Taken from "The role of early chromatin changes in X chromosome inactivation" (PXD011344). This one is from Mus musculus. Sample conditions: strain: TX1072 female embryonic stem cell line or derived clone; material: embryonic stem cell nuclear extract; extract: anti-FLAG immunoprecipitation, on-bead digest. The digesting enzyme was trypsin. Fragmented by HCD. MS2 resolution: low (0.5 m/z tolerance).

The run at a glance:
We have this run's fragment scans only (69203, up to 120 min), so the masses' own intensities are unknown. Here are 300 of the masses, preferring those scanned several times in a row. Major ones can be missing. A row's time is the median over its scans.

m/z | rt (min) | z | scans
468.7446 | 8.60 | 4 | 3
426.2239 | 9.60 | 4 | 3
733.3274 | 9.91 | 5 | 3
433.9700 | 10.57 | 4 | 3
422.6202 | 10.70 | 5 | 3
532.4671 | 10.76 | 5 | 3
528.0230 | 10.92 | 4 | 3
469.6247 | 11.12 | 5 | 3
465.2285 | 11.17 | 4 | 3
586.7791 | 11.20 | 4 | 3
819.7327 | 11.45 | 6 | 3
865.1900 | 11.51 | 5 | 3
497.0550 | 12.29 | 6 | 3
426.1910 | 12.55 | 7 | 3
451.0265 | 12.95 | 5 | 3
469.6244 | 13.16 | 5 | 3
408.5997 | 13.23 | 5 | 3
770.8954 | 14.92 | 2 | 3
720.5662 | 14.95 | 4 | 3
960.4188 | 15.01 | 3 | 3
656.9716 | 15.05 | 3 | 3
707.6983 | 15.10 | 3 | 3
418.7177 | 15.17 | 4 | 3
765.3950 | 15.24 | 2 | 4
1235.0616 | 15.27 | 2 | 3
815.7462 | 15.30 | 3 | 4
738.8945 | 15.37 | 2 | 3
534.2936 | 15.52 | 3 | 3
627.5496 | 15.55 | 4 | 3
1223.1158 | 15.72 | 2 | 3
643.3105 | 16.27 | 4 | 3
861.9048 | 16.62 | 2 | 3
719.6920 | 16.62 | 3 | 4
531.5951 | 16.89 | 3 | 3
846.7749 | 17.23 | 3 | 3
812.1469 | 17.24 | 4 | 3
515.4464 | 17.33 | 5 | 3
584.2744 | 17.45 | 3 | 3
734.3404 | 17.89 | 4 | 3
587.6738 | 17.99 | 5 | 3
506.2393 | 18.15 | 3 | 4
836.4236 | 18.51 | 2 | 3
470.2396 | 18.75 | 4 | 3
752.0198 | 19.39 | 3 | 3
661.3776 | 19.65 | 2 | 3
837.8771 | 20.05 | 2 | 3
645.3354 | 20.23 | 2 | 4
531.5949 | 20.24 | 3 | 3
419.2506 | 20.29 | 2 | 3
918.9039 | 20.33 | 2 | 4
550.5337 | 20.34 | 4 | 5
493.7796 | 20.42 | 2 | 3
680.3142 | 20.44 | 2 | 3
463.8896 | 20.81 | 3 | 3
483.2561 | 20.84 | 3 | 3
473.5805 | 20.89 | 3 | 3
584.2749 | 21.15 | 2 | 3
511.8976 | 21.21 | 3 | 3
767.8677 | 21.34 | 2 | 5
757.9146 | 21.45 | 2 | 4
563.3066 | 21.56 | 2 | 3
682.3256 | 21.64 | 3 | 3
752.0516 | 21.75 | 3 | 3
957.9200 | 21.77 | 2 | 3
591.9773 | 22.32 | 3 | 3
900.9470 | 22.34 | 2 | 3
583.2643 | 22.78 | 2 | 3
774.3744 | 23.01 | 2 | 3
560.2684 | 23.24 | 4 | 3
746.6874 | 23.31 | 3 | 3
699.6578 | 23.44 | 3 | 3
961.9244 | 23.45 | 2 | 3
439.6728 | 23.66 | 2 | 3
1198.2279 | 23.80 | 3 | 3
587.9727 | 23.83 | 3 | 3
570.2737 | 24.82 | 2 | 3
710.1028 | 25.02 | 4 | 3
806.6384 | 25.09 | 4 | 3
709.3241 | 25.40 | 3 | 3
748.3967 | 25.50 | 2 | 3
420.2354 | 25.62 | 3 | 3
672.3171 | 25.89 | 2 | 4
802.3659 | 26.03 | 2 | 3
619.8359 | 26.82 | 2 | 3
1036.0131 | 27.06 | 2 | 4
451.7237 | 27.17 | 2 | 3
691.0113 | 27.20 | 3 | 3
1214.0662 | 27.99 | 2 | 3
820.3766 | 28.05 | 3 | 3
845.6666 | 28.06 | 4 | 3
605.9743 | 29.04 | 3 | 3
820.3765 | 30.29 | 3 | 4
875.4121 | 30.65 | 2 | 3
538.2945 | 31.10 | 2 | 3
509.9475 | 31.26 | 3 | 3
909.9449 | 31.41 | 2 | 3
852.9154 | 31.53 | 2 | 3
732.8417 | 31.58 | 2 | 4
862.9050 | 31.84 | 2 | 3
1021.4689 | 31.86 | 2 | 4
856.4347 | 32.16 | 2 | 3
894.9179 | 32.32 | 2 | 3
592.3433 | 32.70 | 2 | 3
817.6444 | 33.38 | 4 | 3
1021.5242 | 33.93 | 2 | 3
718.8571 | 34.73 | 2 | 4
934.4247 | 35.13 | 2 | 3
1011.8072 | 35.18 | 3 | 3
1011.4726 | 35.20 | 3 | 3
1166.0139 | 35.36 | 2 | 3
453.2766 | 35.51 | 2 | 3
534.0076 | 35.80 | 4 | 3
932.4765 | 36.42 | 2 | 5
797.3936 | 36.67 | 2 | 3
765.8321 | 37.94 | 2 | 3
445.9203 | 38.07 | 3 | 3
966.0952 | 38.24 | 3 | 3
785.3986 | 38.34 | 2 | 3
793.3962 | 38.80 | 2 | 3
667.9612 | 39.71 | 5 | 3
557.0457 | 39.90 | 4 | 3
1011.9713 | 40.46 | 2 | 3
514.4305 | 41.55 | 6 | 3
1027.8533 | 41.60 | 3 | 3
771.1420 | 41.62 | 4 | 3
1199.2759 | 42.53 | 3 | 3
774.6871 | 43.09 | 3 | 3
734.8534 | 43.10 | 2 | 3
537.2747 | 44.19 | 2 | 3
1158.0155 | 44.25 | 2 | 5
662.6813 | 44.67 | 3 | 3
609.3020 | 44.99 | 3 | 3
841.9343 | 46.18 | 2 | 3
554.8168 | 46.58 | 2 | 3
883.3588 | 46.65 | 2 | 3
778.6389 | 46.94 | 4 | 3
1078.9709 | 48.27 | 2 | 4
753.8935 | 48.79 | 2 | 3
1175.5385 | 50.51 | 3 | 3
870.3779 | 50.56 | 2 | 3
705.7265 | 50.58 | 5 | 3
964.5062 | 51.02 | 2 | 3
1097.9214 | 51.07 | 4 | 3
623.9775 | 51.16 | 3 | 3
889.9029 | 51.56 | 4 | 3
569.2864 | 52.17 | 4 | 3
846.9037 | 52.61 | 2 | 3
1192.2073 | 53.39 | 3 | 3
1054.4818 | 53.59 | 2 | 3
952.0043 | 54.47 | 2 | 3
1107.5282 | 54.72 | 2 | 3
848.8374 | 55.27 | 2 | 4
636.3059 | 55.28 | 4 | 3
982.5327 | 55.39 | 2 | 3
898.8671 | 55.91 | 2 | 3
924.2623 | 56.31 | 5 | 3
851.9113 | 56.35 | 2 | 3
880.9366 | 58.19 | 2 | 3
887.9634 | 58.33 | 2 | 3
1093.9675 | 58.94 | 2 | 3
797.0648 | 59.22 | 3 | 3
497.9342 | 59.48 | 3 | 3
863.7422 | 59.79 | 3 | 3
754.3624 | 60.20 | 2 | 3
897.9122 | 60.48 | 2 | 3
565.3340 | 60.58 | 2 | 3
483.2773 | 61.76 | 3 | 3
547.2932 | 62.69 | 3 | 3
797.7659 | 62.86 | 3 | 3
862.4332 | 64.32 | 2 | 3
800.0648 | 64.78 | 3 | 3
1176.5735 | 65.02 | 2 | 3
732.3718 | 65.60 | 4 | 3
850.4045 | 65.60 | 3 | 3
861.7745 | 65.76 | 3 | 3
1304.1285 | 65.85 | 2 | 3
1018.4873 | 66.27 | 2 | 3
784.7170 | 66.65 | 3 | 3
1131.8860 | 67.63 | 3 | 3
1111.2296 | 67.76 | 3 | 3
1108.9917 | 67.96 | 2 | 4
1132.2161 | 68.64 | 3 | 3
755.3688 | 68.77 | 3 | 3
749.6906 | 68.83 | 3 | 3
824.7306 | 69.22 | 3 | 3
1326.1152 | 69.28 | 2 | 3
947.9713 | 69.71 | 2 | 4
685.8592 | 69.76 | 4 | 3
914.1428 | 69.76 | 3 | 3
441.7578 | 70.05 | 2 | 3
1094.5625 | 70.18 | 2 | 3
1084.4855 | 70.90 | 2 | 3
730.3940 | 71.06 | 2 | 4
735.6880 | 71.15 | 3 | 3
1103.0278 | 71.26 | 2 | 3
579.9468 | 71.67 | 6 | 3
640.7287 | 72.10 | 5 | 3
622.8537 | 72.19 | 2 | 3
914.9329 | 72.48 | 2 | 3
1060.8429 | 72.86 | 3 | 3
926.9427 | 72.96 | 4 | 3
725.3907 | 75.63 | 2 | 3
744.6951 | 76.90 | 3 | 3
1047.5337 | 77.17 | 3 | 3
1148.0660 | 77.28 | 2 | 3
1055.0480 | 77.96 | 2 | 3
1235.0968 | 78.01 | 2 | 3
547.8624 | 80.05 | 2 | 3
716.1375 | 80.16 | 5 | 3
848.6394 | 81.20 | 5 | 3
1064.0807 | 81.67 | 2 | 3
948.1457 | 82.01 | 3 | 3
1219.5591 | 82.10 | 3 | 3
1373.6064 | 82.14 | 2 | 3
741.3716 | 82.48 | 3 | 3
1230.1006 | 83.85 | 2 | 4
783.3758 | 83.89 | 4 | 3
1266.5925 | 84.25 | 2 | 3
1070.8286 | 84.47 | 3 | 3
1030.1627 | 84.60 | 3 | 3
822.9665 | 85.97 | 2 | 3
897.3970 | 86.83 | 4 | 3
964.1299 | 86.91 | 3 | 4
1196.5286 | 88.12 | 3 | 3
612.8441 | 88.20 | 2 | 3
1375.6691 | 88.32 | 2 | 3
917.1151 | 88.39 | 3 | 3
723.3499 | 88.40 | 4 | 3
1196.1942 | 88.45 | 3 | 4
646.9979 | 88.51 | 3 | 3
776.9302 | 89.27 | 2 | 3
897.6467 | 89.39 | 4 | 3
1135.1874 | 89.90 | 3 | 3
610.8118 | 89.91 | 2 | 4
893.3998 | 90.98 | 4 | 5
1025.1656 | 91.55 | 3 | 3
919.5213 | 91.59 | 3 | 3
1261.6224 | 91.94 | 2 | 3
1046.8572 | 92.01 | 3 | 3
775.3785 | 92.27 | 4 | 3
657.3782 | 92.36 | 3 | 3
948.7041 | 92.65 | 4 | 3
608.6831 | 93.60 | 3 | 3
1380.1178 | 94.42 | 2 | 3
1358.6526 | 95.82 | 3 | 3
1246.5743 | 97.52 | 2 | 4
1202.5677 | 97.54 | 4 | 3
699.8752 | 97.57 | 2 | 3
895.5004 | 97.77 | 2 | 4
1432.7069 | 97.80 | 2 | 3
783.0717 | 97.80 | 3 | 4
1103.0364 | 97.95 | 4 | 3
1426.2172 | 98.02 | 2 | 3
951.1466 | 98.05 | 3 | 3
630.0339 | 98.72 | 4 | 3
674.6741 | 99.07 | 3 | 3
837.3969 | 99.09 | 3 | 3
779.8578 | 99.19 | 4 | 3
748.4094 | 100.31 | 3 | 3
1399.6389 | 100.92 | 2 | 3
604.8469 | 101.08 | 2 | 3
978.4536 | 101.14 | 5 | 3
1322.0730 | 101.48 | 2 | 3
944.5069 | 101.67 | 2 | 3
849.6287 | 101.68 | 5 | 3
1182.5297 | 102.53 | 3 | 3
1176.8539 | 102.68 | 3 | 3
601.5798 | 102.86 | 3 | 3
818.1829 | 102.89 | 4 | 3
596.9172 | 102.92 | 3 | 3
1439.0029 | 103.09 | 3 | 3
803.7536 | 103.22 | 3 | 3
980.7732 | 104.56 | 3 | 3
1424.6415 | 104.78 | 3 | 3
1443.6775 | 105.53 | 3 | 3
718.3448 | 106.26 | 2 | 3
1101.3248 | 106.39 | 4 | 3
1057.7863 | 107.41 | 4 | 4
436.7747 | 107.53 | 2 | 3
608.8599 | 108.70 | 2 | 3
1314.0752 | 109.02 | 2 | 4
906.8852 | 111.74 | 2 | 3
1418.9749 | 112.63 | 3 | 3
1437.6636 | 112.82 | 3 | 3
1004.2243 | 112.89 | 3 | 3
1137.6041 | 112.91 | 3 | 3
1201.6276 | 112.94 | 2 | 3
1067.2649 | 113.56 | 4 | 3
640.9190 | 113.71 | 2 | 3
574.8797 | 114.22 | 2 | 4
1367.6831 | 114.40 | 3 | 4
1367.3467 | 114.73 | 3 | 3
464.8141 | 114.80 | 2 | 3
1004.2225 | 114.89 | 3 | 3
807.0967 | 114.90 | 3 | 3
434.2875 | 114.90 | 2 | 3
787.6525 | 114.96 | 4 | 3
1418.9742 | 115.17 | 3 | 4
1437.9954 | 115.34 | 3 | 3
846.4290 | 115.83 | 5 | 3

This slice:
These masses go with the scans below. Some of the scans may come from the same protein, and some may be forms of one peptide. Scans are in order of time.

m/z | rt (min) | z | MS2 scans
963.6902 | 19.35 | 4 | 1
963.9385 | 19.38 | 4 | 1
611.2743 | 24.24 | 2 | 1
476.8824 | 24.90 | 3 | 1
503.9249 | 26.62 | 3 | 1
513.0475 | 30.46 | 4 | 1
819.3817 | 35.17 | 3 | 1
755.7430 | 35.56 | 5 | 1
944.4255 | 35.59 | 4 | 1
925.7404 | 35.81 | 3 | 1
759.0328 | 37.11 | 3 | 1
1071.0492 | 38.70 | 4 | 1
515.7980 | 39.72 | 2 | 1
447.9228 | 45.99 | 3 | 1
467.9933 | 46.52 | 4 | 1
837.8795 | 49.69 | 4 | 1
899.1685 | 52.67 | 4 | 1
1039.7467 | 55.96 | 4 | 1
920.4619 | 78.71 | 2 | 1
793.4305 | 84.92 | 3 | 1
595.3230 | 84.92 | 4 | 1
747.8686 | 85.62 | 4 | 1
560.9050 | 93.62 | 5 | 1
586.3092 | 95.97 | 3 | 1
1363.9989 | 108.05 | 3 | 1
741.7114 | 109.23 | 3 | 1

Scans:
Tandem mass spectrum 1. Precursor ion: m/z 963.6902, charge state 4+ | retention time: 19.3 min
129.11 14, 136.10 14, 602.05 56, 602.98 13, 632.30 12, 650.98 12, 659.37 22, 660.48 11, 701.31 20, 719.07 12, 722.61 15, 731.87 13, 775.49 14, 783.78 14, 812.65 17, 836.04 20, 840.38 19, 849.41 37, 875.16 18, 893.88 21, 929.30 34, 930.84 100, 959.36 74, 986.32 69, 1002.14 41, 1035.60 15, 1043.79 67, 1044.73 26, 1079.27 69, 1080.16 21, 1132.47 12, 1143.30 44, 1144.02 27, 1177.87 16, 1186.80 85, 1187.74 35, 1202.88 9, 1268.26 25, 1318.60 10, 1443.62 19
Hits:
#1 YKNNEAEPSGNLYSGAADGGADVKPQSGDTENQQSPR - secure
From: Ankyrin repeat domain-containing protein 26 (Ankrd26, Q811D2)
Marked peaks: {"136.10": "Imm-Y", "632.30": "b5-NH3", "659.37": "b12²⁺", "722.61": "y13²⁺", "812.65": "b15²⁺", "836.04": "y15²⁺ or b25³⁺", "840.38": "y7-H2O", "849.41": "b7", "893.88": "y16²⁺", "929.30": "b8-NH3 or y17²⁺", "959.36": "y8", "986.32": "y19²⁺", "1002.14": "y30³⁺", "1043.79": "y20²⁺", "1079.27": "y21²⁺", "1132.47": "b23-NH3²⁺ or b23-H2O²⁺", "1143.30": "y23²⁺", "1186.80": "y24²⁺", "1268.26": "y25²⁺", "1443.62": "y13"}

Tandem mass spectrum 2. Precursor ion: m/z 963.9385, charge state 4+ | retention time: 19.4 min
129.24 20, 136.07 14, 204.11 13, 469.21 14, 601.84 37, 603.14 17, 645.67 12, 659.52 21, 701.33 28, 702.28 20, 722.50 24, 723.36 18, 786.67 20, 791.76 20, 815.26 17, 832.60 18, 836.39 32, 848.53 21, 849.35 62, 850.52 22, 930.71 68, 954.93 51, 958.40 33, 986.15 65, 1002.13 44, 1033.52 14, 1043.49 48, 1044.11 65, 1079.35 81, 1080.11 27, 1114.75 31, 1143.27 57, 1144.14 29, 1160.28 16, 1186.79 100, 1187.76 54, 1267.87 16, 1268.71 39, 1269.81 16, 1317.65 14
Hits:
#1 YKNNEAEPSGNLYSGAADGGADVKPQSGDTENQQSPR as its M+1 isotope - favoured
#2 YKNNEAEPSGNLYSGAADGGADVKPQSGDTENQ[+0.9840]QSPR - outside chance
#3 YKNNEAEPSGNLYSGAADGGADVKPQ[+0.9840]SGDTENQQSPR - outside chance
#4 YKNNEAEPSGNLYSGAADGGADVKPQSGDTEN[+0.9840]QQSPR - outside chance
From: Ankyrin repeat domain-containing protein 26 (Ankrd26, Q811D2)
Marked peaks, taking the likeliest candidate: {"136.07": "Imm-Y", "469.21": "y4-H2O", "603.14": "b11²⁺", "659.52": "b12²⁺", "722.50": "y13²⁺", "786.67": "y14²⁺", "791.76": "y24³⁺", "836.39": "b25³⁺ or y15²⁺", "848.53": "b16²⁺", "849.35": "b7", "850.52": "b7 13C", "986.15": "y19²⁺", "1002.13": "y30³⁺", "1033.52": "b9", "1043.49": "y20²⁺", "1079.35": "y21²⁺", "1114.75": "y22²⁺", "1143.27": "y23²⁺", "1186.79": "y24²⁺", "1267.87": "y25²⁺", "1317.65": "b12 or b26²⁺"}

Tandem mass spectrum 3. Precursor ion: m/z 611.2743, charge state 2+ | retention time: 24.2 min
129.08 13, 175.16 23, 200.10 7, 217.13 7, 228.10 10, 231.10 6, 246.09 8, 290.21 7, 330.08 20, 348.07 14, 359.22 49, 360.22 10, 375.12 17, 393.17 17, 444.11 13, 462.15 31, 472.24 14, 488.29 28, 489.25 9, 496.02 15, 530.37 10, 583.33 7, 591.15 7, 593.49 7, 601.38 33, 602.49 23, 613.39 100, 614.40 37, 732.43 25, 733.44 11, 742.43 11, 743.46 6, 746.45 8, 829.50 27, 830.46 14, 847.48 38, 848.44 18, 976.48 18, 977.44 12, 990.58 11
Hits:
#1 SGTEDMLEPSR - secure
From: RIKEN cDNA 2900026A02 gene (2900026A02Rik, A0A1B0GR85)
Marked peaks: {"175.16": "y1", "228.10": "b3-H2O", "246.09": "b3", "359.22": "y3", "360.22": "y3 13C", "375.12": "b4", "472.24": "b5-H2O", "488.29": "y4", "489.25": "y4 13C", "530.37": "y9-H2O²⁺", "583.33": "y5-H2O", "601.38": "y5", "732.43": "y6", "733.44": "y6 13C", "829.50": "y7-H2O", "847.48": "y7", "848.44": "y7 13C", "976.48": "y8", "977.44": "y8 13C"}

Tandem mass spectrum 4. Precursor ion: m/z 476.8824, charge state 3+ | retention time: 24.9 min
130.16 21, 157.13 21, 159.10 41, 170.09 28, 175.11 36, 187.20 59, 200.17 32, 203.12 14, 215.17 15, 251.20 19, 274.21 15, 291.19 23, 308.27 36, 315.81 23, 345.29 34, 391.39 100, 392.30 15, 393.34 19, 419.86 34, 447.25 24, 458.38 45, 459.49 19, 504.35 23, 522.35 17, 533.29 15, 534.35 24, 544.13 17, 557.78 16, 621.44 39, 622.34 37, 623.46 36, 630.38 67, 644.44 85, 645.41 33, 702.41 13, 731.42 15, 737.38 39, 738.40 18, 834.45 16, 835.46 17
Hits:
#1 WSSDHADPGMLGR - secure
From: RIKEN cDNA 2900026A02 gene (2900026A02Rik, A0A1B0GR85)
Marked peaks: {"157.13": "y1-H2O", "159.10": "Imm-W", "175.11": "y1", "215.17": "y2-NH3", "274.21": "b2", "315.81": "y6²⁺", "345.29": "y3", "391.39": "b7-H2O²⁺", "458.38": "y4-H2O", "459.49": "y4-H2O 13C", "533.29": "y5", "630.38": "y6"}

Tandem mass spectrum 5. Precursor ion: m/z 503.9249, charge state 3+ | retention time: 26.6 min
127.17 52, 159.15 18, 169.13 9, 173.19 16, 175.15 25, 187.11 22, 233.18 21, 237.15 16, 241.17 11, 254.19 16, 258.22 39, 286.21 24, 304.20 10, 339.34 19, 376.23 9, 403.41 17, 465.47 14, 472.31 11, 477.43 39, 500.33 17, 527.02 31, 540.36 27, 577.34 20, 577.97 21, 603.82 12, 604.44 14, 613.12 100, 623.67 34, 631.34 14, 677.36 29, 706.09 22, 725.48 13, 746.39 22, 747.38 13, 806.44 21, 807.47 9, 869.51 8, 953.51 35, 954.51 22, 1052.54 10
Hits:
#1 VWATVFEHHVER - secure
From: RIKEN cDNA 2900026A02 gene (2900026A02Rik, A0A1B0GR85)
Marked peaks: {"159.15": "Imm-W", "175.15": "y1", "258.22": "a2", "286.21": "b2", "304.20": "y2", "477.43": "y7²⁺", "527.02": "y8²⁺", "540.36": "y4", "577.34": "y9²⁺", "603.82": "b10²⁺ or y10-H2O²⁺", "613.12": "y10²⁺", "677.36": "y5", "706.09": "y11²⁺", "806.44": "y6", "807.47": "y6 13C", "953.51": "y7", "954.51": "y7 13C", "1052.54": "y8"}

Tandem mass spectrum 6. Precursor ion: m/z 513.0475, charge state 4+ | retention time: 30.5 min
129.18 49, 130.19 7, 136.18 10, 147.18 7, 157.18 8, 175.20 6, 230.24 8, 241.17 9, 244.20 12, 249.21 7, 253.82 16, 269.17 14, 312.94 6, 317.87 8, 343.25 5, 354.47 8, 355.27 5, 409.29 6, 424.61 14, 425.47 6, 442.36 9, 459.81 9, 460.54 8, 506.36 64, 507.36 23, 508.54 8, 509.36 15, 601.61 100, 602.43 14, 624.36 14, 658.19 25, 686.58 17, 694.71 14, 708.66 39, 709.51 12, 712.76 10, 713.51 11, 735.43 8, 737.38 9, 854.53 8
Hits:
#1 RVPQARPLPADLTKPFSR - secure
From: RIKEN cDNA 2900026A02 gene (2900026A02Rik, A0A1B0GR85)
Marked peaks: {"129.18": "a1", "157.18": "y1-H2O", "175.20": "y1", "241.17": "b4²⁺", "244.20": "y2-H2O", "253.82": "y4²⁺", "317.87": "y5²⁺", "409.29": "y3", "459.81": "b8²⁺", "506.36": "y4", "507.36": "y4 13C", "601.61": "b11²⁺", "658.19": "b12²⁺", "708.66": "b13²⁺", "735.43": "y6"}

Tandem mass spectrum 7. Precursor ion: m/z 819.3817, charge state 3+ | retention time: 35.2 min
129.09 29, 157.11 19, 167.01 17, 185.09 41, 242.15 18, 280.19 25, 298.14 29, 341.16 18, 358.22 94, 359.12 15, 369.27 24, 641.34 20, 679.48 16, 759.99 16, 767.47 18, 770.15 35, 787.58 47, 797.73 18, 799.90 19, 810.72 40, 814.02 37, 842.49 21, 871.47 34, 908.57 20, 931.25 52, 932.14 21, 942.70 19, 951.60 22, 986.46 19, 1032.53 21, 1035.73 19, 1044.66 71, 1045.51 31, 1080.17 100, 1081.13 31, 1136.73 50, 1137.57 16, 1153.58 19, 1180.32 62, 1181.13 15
Hits:
#1 PSLAGEETDRGEDLQNCPSVPNK - probable
From: RIKEN cDNA 2900026A02 gene (2900026A02Rik, A0A1B0GR85)
Marked peaks: {"129.09": "y1-H2O", "157.11": "a2", "167.01": "b2-H2O", "185.09": "b2", "280.19": "b3-H2O", "298.14": "b3", "341.16": "y3-NH3", "358.22": "y3", "359.12": "y3 13C", "369.27": "b4", "641.34": "y6", "679.48": "b13²⁺", "799.90": "b15²⁺", "908.57": "b17²⁺", "951.60": "y17²⁺", "986.46": "y9", "1044.66": "y19²⁺", "1080.17": "y20²⁺", "1136.73": "y21²⁺", "1180.32": "y22²⁺"}

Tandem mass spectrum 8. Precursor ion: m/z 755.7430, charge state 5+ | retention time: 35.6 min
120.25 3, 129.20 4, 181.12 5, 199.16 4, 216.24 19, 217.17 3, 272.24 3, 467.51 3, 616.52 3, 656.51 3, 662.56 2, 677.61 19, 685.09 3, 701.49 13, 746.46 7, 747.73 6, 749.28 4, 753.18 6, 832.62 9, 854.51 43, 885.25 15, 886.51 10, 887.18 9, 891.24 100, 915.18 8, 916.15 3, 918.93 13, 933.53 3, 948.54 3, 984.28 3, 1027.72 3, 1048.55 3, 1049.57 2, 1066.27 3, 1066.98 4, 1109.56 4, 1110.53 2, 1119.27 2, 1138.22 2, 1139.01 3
Hits:
#1 SQFSESESRSPLEEESHSTWMFKDSTEEKSPR - probable
From: RIKEN cDNA 2900026A02 gene (2900026A02Rik, A0A1B0GR85)
Marked peaks: {"120.25": "Imm-F", "199.16": "b2-NH3", "216.24": "b2", "272.24": "y2", "467.51": "y8²⁺", "616.52": "y5", "662.56": "y11²⁺", "854.51": "a8", "915.18": "y15²⁺", "933.53": "y8", "1048.55": "y9", "1049.57": "y9 13C"}

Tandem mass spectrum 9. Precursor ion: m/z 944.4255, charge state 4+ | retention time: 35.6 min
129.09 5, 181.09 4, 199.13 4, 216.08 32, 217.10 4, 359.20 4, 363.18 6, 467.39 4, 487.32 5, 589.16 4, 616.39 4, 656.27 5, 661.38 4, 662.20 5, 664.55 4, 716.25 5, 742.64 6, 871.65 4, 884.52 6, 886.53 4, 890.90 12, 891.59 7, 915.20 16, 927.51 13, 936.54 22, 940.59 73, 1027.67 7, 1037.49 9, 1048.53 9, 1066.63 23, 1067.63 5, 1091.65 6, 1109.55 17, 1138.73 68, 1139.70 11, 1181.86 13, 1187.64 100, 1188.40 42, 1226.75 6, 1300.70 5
Same neutral mass as scan 8, in a different charge state and at about the same time. Shared peaks include scan 8's b2, y5, y8²⁺, y9 and y15²⁺.
Hits:
#1 SQFSESESRSPLEEESHSTWMFKDSTEEKSPR - secure
From: RIKEN cDNA 2900026A02 gene (2900026A02Rik, A0A1B0GR85)
Marked peaks: {"199.13": "b2-NH3", "216.08": "b2", "359.20": "y3", "363.18": "b3", "467.39": "y8²⁺", "487.32": "y4", "616.39": "y5", "656.27": "y16³⁺", "871.65": "y14²⁺", "915.20": "y15²⁺", "1037.49": "y26³⁺", "1048.53": "y9", "1066.63": "y27³⁺", "1091.65": "y18²⁺", "1109.55": "y28³⁺", "1187.64": "y30³⁺", "1226.75": "b21²⁺"}

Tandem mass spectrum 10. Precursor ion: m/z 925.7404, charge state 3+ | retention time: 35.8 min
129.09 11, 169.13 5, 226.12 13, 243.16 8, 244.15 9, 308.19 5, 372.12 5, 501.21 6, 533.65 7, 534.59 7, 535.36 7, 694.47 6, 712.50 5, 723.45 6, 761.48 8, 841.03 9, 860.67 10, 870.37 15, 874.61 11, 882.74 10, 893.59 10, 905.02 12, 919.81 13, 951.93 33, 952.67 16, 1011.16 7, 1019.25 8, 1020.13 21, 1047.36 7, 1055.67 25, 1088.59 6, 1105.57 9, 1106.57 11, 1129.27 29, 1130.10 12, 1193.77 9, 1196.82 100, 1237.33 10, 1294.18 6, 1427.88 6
Hits:
#1 STNSEFATEAEGQSDAMEEPNKFQK - probable
From: MKIAA0218 protein (Tatdn2, Q571H2)
Marked peaks: {"129.09": "y1-H2O", "372.12": "b4-H2O", "501.21": "b5-H2O", "712.50": "y12²⁺", "761.48": "y6", "860.67": "y15-H2O²⁺", "905.02": "y16²⁺", "919.81": "p-H2O³⁺", "1011.16": "y18-H2O²⁺", "1020.13": "y18²⁺", "1055.67": "y19²⁺", "1129.27": "y20²⁺", "1193.77": "y21²⁺", "1237.33": "y22²⁺", "1294.18": "y23²⁺"}

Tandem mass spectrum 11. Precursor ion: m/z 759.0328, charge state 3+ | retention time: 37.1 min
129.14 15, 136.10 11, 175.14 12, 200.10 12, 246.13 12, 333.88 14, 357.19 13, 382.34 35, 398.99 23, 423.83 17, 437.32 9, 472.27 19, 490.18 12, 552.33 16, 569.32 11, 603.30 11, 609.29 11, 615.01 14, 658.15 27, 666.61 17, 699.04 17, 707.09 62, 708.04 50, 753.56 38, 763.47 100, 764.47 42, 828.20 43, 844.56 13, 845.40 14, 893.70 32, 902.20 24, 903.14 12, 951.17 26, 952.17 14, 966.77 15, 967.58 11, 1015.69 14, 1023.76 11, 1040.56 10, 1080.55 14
Hits:
#1 SGTEDMLEPSRKT[+79.9663]PPPLSPR - favoured
#2 SGTEDMLEPS[+79.9663]RKTPPPLSPR - outside chance
The fragments leave the site open.
From: RIKEN cDNA 2900026A02 gene (2900026A02Rik, A0A1B0GR85)
Marked peaks, taking the likeliest candidate: {"175.14": "y1", "246.13": "b3", "333.88": "y6²⁺", "357.19": "b4-H2O", "382.34": "y7²⁺", "423.83": "y8-H3PO4²⁺", "472.27": "y4", "490.18": "b5", "552.33": "y5-NH3 or y14³⁺", "569.32": "y5", "603.30": "b6-H2O", "609.29": "y11-H3PO4²⁺", "615.01": "y10²⁺", "666.61": "b12²⁺ or y6", "707.09": "y12²⁺", "763.47": "y7", "764.47": "y7 13C", "828.20": "y14²⁺", "844.56": "y15-H3PO4²⁺", "893.70": "y15²⁺", "902.20": "y16-H3PO4²⁺ or b16²⁺", "951.17": "y16²⁺", "966.77": "y17-H3PO4²⁺", "1015.69": "y17²⁺"}

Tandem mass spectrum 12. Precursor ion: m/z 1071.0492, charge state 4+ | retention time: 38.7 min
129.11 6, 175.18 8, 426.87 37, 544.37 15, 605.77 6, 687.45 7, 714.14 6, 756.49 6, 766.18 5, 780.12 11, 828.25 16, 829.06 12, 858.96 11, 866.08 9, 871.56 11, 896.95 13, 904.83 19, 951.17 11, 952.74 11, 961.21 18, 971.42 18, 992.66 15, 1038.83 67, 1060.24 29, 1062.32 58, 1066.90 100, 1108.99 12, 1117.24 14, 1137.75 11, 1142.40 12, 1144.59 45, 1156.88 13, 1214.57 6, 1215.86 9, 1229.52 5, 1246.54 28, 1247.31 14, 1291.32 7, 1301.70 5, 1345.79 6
Hits:
#1 RQQRPADGLTSPTCALQRPPLSHQQAQTQEVTPDALQGR as its M+1 isotope - probable
From: RIKEN cDNA 2900026A02 gene (2900026A02Rik, A0A1B0GR85)
Marked peaks: {"129.11": "a1", "175.18": "y1", "426.87": "b7²⁺", "544.37": "y5", "605.77": "b11²⁺", "1038.83": "b19²⁺", "1108.99": "b30³⁺", "1137.75": "y32-H2O³⁺", "1144.59": "b21²⁺", "1229.52": "y22²⁺", "1246.54": "b34³⁺"}

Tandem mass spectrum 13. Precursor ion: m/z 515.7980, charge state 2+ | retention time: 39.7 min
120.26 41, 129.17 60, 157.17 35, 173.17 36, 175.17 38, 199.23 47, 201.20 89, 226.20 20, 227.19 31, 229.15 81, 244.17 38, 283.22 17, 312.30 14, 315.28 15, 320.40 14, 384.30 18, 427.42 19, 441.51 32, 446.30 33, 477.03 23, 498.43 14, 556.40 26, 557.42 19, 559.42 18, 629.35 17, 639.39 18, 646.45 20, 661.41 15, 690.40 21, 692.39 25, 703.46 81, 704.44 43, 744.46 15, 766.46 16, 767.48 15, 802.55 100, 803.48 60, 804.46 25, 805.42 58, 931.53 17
Hits:
#1 VEVGSIASLR - secure
From: RIKEN cDNA 2900026A02 gene (2900026A02Rik, A0A1B0GR85)
Marked peaks: {"157.17": "y1-H2O", "175.17": "y1", "201.20": "a2", "229.15": "b2", "446.30": "y4", "559.42": "y5", "629.35": "y6-NH3", "646.45": "y6", "703.46": "y7", "704.44": "y7 13C", "802.55": "y8", "803.48": "y8 13C", "931.53": "y9"}

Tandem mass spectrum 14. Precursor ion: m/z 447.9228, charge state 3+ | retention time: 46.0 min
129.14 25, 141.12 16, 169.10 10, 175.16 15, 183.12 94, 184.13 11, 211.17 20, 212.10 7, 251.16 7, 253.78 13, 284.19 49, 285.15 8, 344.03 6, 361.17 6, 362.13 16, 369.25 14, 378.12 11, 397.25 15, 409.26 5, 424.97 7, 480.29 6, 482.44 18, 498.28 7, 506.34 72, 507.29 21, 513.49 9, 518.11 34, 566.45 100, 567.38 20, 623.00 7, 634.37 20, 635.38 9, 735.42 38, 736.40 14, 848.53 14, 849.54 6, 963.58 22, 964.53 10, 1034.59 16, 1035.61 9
Against scan 6, the neutral mass is about 707.41 Da lighter. Recurring here: scan 6's y1, y3, y4, y4²⁺ and y6.
Hits:
#1 PLPADLTKPFSR - secure
From: RIKEN cDNA 2900026A02 gene (2900026A02Rik, A0A1B0GR85)
Marked peaks: {"175.16": "y1", "183.12": "a2", "211.17": "b2", "253.78": "y4²⁺", "361.17": "b4-H2O", "378.12": "y10³⁺", "409.26": "y3", "424.97": "y7²⁺", "482.44": "y8²⁺", "506.34": "y4", "507.29": "y4 13C", "518.11": "y9²⁺", "566.45": "y10²⁺", "623.00": "y11²⁺", "634.37": "y5", "635.38": "y5 13C", "735.42": "y6", "736.40": "y6 13C", "848.53": "y7", "849.54": "y7 13C", "963.58": "y8", "964.53": "y8 13C", "1034.59": "y9", "1035.61": "y9 13C"}

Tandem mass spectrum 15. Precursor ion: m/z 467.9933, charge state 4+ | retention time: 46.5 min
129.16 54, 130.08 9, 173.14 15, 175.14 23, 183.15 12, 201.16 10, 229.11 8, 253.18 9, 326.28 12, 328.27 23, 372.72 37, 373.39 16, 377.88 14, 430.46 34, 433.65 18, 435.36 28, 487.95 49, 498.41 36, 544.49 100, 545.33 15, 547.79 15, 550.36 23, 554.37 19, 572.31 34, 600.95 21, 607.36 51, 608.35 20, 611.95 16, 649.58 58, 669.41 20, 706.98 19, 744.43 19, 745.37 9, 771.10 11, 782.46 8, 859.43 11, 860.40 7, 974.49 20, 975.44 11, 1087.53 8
Hits:
#1 AGSLKDPLLDDHGDFIR - secure
From: Unconventional myosin-VI (Myo6, Q64331)
Marked peaks: {"129.16": "b2", "175.14": "y1", "229.11": "b5²⁺", "372.72": "y6²⁺", "430.46": "y7²⁺", "433.65": "y11³⁺", "435.36": "y3", "487.95": "y8²⁺", "544.49": "y9²⁺", "550.36": "y4", "554.37": "b6-H2O or b11-H2O²⁺", "572.31": "b6", "600.95": "y10²⁺", "607.36": "y5", "608.35": "y5 13C", "649.58": "y11²⁺", "669.41": "b7", "706.98": "y12²⁺", "744.43": "y6", "745.37": "y6 13C", "771.10": "y13²⁺", "782.46": "b8", "859.43": "y7", "860.40": "y7 13C", "974.49": "y8", "975.44": "y8 13C", "1087.53": "y9"}

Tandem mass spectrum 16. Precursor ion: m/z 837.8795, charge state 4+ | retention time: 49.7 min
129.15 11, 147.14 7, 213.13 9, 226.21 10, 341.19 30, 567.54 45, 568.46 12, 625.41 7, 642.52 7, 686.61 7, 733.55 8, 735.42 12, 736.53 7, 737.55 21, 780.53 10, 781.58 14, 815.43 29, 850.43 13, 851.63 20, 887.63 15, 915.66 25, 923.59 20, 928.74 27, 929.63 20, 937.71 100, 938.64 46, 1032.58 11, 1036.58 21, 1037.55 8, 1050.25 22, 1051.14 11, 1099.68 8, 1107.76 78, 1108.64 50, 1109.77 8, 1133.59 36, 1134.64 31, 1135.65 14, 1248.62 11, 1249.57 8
Hits:
#1 TSMEPRGDAEGPARMDATPQDPDADFQELAK as its M+2 isotope - probable
From: RIKEN cDNA 2900026A02 gene (2900026A02Rik, A0A1B0GR85)
Marked peaks: {"129.15": "y1-H2O", "147.14": "y1", "567.54": "y10²⁺", "735.42": "y6", "737.55": "y13²⁺", "850.43": "y7", "851.63": "b16²⁺", "937.71": "b18²⁺", "1036.58": "y9", "1037.55": "y9 13C", "1050.25": "b20²⁺", "1099.68": "y20-H2O²⁺", "1107.76": "b21²⁺", "1133.59": "y10", "1134.64": "y10 13C", "1248.62": "y11", "1249.57": "y11 13C"}

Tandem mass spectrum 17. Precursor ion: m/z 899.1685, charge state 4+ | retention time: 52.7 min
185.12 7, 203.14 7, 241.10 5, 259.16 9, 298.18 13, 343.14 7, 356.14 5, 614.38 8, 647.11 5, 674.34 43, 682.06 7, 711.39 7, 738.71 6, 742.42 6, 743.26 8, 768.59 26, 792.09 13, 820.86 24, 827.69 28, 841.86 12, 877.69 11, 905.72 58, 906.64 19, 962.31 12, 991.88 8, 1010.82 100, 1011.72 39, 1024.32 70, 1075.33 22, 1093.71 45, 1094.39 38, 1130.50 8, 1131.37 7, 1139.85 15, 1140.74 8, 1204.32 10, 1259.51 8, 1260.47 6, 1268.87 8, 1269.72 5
Hits:
#1 TTIPEEEEEEEEEPIGVAVEEERFHQQGAPR - probable
From: Lamin-B1 (Lmnb1, P14733)
Marked peaks: {"185.12": "b2-H2O", "203.14": "b2", "298.18": "b3-H2O", "343.14": "y3", "674.34": "y18³⁺", "742.42": "y12²⁺", "792.09": "y13²⁺", "827.69": "y14²⁺", "905.72": "y16²⁺", "962.31": "y17²⁺ or b17-H2O²⁺", "1010.82": "y18²⁺", "1075.33": "y19²⁺", "1093.71": "y28³⁺", "1130.50": "y20-H2O²⁺", "1139.85": "y20²⁺", "1204.32": "y21²⁺", "1259.51": "y22-H2O²⁺", "1268.87": "y22²⁺"}

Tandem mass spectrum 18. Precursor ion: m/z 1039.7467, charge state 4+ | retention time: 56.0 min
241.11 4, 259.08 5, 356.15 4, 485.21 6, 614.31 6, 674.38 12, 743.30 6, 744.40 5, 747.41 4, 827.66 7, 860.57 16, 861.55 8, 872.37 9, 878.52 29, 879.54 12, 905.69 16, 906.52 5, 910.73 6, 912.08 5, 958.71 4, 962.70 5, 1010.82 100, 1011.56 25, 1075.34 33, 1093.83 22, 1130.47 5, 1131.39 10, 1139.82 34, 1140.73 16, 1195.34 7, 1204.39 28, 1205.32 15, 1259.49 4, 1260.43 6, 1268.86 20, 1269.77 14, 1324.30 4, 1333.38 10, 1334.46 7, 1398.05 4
Against scan 17, the neutral mass is about 562.31 Da heavier. The peaks in common include that scan's y16²⁺, y18²⁺, y18³⁺, y19²⁺, y20²⁺, y21²⁺, y22²⁺ and y28³⁺.
Hits:
#1 STVFKTTIPEEEEEEEEEPIGVAVEEERFHQQGAPR - probable
From: Lamin-B1 (Lmnb1, P14733)
Marked peaks: {"674.38": "y18³⁺", "747.41": "b7-H2O", "827.66": "y14²⁺", "860.57": "b8-H2O", "861.55": "b8-H2O 13C", "878.52": "b8", "879.54": "b8 13C", "905.69": "y16²⁺", "1010.82": "y18²⁺", "1075.34": "y19²⁺", "1093.83": "y28³⁺", "1130.47": "y20-H2O²⁺", "1131.39": "y29³⁺ or y20-NH3²⁺", "1139.82": "y20²⁺", "1204.39": "y21²⁺", "1268.86": "y22²⁺", "1324.30": "y23-H2O²⁺", "1333.38": "y23²⁺", "1398.05": "y24²⁺"}

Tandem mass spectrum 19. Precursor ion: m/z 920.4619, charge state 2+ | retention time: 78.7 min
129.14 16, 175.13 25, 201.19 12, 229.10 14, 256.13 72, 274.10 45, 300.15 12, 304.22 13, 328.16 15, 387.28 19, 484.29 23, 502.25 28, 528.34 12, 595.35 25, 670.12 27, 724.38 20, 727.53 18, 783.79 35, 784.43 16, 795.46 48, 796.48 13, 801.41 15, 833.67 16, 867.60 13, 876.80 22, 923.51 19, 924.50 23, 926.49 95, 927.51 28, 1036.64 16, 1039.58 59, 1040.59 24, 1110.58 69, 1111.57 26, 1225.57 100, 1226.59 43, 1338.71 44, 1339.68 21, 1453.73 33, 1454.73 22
Hits:
#1 SSVLDLDALMAEYKER - secure
From: RIKEN cDNA 2900026A02 gene (2900026A02Rik, A0A1B0GR85)
Marked peaks: {"175.13": "b2 or y1", "256.13": "b3-H2O", "274.10": "b3", "304.22": "y2", "387.28": "b4", "484.29": "b5-H2O", "502.25": "b5", "595.35": "y4", "670.12": "y11²⁺", "724.38": "y5", "727.53": "y12²⁺", "783.79": "y13²⁺", "795.46": "y6", "796.48": "y6 13C", "801.41": "b8", "833.67": "y14²⁺ or b15²⁺", "926.49": "y7", "927.51": "y7 13C", "1039.58": "y8", "1040.59": "y8 13C", "1110.58": "y9", "1111.57": "y9 13C", "1225.57": "y10", "1226.59": "y10 13C", "1338.71": "y11", "1339.68": "y11 13C", "1453.73": "y12", "1454.73": "y12 13C"}

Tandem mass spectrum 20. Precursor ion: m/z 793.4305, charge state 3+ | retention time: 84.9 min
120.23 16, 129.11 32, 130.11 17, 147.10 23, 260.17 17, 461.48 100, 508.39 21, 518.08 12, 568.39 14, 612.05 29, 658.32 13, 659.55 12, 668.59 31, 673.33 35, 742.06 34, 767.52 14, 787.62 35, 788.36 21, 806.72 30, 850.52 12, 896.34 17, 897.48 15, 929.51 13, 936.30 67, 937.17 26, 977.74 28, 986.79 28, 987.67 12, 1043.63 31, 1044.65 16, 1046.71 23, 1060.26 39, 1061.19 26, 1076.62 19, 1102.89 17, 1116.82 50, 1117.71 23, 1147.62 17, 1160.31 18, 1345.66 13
Hits:
#1 RPRPLSVDLTSIFESGDTFLK - secure
From: RIKEN cDNA 2900026A02 gene (2900026A02Rik, A0A1B0GR85)
Marked peaks: {"120.23": "Imm-F", "129.11": "a1 or y1-H2O", "147.10": "y1", "260.17": "y2", "461.48": "b8²⁺", "508.39": "y4", "518.08": "b9²⁺", "568.39": "b10²⁺", "612.05": "b11²⁺", "658.32": "b18³⁺", "668.59": "b12²⁺", "673.33": "y12²⁺", "742.06": "b13²⁺", "767.52": "y7", "806.72": "b14²⁺ or b7", "896.34": "y8", "936.30": "b17²⁺", "977.74": "b18-H2O²⁺", "986.79": "b18²⁺", "1043.63": "y9", "1044.65": "y9 13C", "1060.26": "b19²⁺", "1102.89": "y20-H2O²⁺", "1116.82": "b20²⁺"}

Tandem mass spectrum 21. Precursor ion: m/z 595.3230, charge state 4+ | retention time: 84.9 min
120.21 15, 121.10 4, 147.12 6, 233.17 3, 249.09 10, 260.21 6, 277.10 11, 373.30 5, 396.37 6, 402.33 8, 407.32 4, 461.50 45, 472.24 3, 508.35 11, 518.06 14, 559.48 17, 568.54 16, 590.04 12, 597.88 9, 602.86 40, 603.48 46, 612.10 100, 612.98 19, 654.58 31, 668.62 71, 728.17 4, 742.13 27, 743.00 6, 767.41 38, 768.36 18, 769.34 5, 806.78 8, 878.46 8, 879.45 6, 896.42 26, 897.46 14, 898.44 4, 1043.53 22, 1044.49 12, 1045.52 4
Same neutral mass as scan 20, at another charge and at about the same time. Shared peaks include that scan's b12²⁺, b13²⁺, y1, y2, y4, y7, y8 and y9.
Hits:
#1 RPRPLSVDLTSIFESGDTFLK - secure
From: RIKEN cDNA 2900026A02 gene (2900026A02Rik, A0A1B0GR85)
Marked peaks: {"120.21": "Imm-F", "147.12": "y1", "260.21": "y2", "407.32": "y3", "461.50": "b8²⁺", "508.35": "y4", "518.06": "b9²⁺", "559.48": "b10-H2O²⁺", "568.54": "b10²⁺", "602.86": "b11-H2O²⁺", "612.10": "b11²⁺", "668.62": "b12²⁺", "742.13": "b13²⁺", "767.41": "y7", "768.36": "y7 13C", "806.78": "b14²⁺", "878.46": "b16²⁺ or y8-H2O", "896.42": "y8", "897.46": "y8 13C", "1043.53": "y9", "1044.49": "y9 13C"}

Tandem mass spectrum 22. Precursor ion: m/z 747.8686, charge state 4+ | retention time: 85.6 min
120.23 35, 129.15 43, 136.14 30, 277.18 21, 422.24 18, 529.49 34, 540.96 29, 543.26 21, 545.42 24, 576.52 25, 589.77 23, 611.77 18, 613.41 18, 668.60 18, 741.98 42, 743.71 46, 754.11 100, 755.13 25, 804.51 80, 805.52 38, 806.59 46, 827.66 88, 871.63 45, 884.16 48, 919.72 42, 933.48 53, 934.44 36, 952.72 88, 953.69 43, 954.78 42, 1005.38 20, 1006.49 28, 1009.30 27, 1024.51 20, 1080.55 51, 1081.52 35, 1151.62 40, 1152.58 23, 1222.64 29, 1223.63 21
Hits:
#1 KEDEKAAAEIYEEFLAAFEGSDGNKVK - secure
From: U2 snRNP-associated SURP motif-containing protein (U2surp, Q6NV83)
Marked peaks: {"120.23": "Imm-F", "129.15": "y1-H2O", "136.14": "Imm-Y", "422.24": "b8²⁺", "540.96": "y10²⁺", "543.26": "b10²⁺", "545.42": "y5", "576.52": "y11²⁺", "589.77": "b15³⁺", "611.77": "y12²⁺", "613.41": "b5-NH3 or b16³⁺", "668.60": "y13²⁺", "741.98": "y14²⁺", "743.71": "p-H2O⁴⁺", "754.11": "b13²⁺", "804.51": "y8", "805.52": "y8 13C", "806.59": "y15²⁺", "827.66": "b14²⁺", "884.16": "b15²⁺", "919.72": "b16²⁺", "933.48": "y9", "934.44": "y9 13C", "952.72": "y17²⁺", "1009.30": "y18²⁺", "1080.55": "y10", "1081.52": "y10 13C", "1151.62": "y11", "1152.58": "y11 13C", "1222.64": "y12", "1223.63": "y12 13C"}

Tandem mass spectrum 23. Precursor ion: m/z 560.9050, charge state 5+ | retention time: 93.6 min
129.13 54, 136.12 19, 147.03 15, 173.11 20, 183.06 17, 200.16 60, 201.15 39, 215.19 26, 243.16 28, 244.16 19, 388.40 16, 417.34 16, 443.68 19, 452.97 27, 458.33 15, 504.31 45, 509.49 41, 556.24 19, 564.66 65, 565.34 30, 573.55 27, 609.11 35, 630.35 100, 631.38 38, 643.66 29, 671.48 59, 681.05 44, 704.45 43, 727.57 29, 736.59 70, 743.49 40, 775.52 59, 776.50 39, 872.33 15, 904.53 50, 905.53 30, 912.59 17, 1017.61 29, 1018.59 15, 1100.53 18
Hits:
#1 KSLEGDLEDLKDQIAQLEASLSAAKK - secure
From: Lamin-B1 (Lmnb1, P14733)
Marked peaks: {"129.13": "y1-H2O", "147.03": "y1", "388.40": "y8²⁺", "417.34": "y4", "452.97": "y9²⁺", "458.33": "b4", "504.31": "y5", "509.49": "y10²⁺", "573.55": "y11²⁺", "609.11": "y12²⁺", "630.35": "b6", "631.38": "b6 13C", "704.45": "y7", "727.57": "b13-H2O²⁺", "736.59": "b13²⁺", "743.49": "b7", "775.52": "y8", "776.50": "y8 13C", "872.33": "b8", "904.53": "y9", "905.53": "y9 13C", "1017.61": "y10", "1018.59": "y10 13C", "1100.53": "b10"}

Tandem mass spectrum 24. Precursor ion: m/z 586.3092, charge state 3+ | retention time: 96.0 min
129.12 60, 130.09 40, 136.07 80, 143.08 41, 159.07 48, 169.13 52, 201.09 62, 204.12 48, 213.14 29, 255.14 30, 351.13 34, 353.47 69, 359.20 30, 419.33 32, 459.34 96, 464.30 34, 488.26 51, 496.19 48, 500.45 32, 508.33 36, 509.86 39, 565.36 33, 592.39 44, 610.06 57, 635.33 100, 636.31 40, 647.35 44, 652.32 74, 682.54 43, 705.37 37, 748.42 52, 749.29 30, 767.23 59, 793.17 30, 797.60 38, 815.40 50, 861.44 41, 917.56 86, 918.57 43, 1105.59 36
Hits:
#1 AALDDDVPVLLFESPR - secure
From: Microcephalin (Mcph1, Q7TT79)
Marked peaks: {"143.08": "b2", "255.14": "y2-NH3", "359.20": "y3", "488.26": "y4", "635.33": "y5", "636.31": "y5 13C", "748.42": "y6", "749.29": "y6 13C", "861.44": "y7"}

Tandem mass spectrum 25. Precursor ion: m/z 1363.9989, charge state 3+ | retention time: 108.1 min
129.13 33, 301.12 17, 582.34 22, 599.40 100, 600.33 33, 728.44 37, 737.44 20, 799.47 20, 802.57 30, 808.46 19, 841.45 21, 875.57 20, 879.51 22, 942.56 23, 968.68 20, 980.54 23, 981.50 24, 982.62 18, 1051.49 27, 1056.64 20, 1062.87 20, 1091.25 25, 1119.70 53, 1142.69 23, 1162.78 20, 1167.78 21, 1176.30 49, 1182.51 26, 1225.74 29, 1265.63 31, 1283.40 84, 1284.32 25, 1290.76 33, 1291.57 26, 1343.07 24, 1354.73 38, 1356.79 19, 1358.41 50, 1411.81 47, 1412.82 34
Hits: no confident match

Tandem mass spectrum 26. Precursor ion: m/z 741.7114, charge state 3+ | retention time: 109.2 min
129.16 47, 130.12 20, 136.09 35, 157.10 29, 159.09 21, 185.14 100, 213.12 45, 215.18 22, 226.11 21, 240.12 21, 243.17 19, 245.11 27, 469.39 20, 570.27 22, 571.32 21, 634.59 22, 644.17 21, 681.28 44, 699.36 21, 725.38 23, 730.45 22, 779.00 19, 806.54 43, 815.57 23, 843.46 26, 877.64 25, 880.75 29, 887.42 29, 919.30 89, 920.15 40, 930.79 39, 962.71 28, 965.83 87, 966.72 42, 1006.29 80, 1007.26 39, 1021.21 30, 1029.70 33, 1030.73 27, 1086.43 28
Hits: unassigned

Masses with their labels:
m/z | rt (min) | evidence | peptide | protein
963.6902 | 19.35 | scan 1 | YKNNEAEPSGNLYSGAADGGADVKPQSGDTENQQSPR | Ankrd26
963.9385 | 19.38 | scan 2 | YKNNEAEPSGNLYSGAADGGADVKPQSGDTENQQSPR as its M+1 isotope (modification uncertain) | Ankrd26
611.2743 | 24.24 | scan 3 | SGTEDMLEPSR | RIKEN cDNA 2900026A02 gene (A0A1B0GR85)
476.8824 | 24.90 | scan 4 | WSSDHADPGMLGR | RIKEN cDNA 2900026A02 gene (A0A1B0GR85)
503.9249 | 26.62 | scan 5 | VWATVFEHHVER | RIKEN cDNA 2900026A02 gene (A0A1B0GR85)
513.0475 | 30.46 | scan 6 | RVPQARPLPADLTKPFSR | RIKEN cDNA 2900026A02 gene (A0A1B0GR85)
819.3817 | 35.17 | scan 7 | PSLAGEETDRGEDLQNCPSVPNK | RIKEN cDNA 2900026A02 gene (A0A1B0GR85)
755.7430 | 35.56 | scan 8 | SQFSESESRSPLEEESHSTWMFKDSTEEKSPR | RIKEN cDNA 2900026A02 gene (A0A1B0GR85)
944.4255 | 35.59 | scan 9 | SQFSESESRSPLEEESHSTWMFKDSTEEKSPR | RIKEN cDNA 2900026A02 gene (A0A1B0GR85)
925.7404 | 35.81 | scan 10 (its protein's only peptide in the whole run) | STNSEFATEAEGQSDAMEEPNKFQK | Tatdn2 (rests on one peptide)
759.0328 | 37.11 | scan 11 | SGTEDMLEPSRKT[+79.9663]PPPLSPR (site uncertain) | RIKEN cDNA 2900026A02 gene (A0A1B0GR85)
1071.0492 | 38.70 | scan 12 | RQQRPADGLTSPTCALQRPPLSHQQAQTQEVTPDALQGR as its M+1 isotope | RIKEN cDNA 2900026A02 gene (A0A1B0GR85)
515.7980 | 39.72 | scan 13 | VEVGSIASLR | RIKEN cDNA 2900026A02 gene (A0A1B0GR85)
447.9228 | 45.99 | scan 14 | PLPADLTKPFSR | RIKEN cDNA 2900026A02 gene (A0A1B0GR85)
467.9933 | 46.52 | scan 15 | AGSLKDPLLDDHGDFIR | Myo6
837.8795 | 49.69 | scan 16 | TSMEPRGDAEGPARMDATPQDPDADFQELAK as its M+2 isotope | RIKEN cDNA 2900026A02 gene (A0A1B0GR85)
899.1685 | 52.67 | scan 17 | TTIPEEEEEEEEEPIGVAVEEERFHQQGAPR | Lmnb1
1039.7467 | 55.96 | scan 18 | STVFKTTIPEEEEEEEEEPIGVAVEEERFHQQGAPR | Lmnb1
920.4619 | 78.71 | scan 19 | SSVLDLDALMAEYKER | RIKEN cDNA 2900026A02 gene (A0A1B0GR85)
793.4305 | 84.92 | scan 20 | RPRPLSVDLTSIFESGDTFLK | RIKEN cDNA 2900026A02 gene (A0A1B0GR85)
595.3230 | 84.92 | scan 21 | RPRPLSVDLTSIFESGDTFLK | RIKEN cDNA 2900026A02 gene (A0A1B0GR85)
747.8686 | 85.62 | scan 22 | KEDEKAAAEIYEEFLAAFEGSDGNKVK | U2surp
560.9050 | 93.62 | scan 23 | KSLEGDLEDLKDQIAQLEASLSAAKK | Lmnb1
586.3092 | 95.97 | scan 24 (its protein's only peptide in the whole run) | AALDDDVPVLLFESPR | Mcph1 (rests on one peptide)
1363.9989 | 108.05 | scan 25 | unassigned | -
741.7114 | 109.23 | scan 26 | unassigned | -

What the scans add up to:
- Scans 3, 4, 5, 6, 7, 8, 9, 11, 12, 13, 14, 16, 19, 20 and 21: 13 peptides of RIKEN cDNA 2900026A02 gene (2900026A02Rik, A0A1B0GR85). These scans cover residues 5-14, 110-132, 283-303, 320-350, 500-517, 610-621, 671-683, 944-982, 1018-1037, 1165-1180 and 1629-1660 of its 1767 residues.
- Scans 17, 18 and 23: 3 peptides of Lamin-B1 (Lmnb1, P14733). These scans cover residues 158-183 and 544-579 of its 588 residues.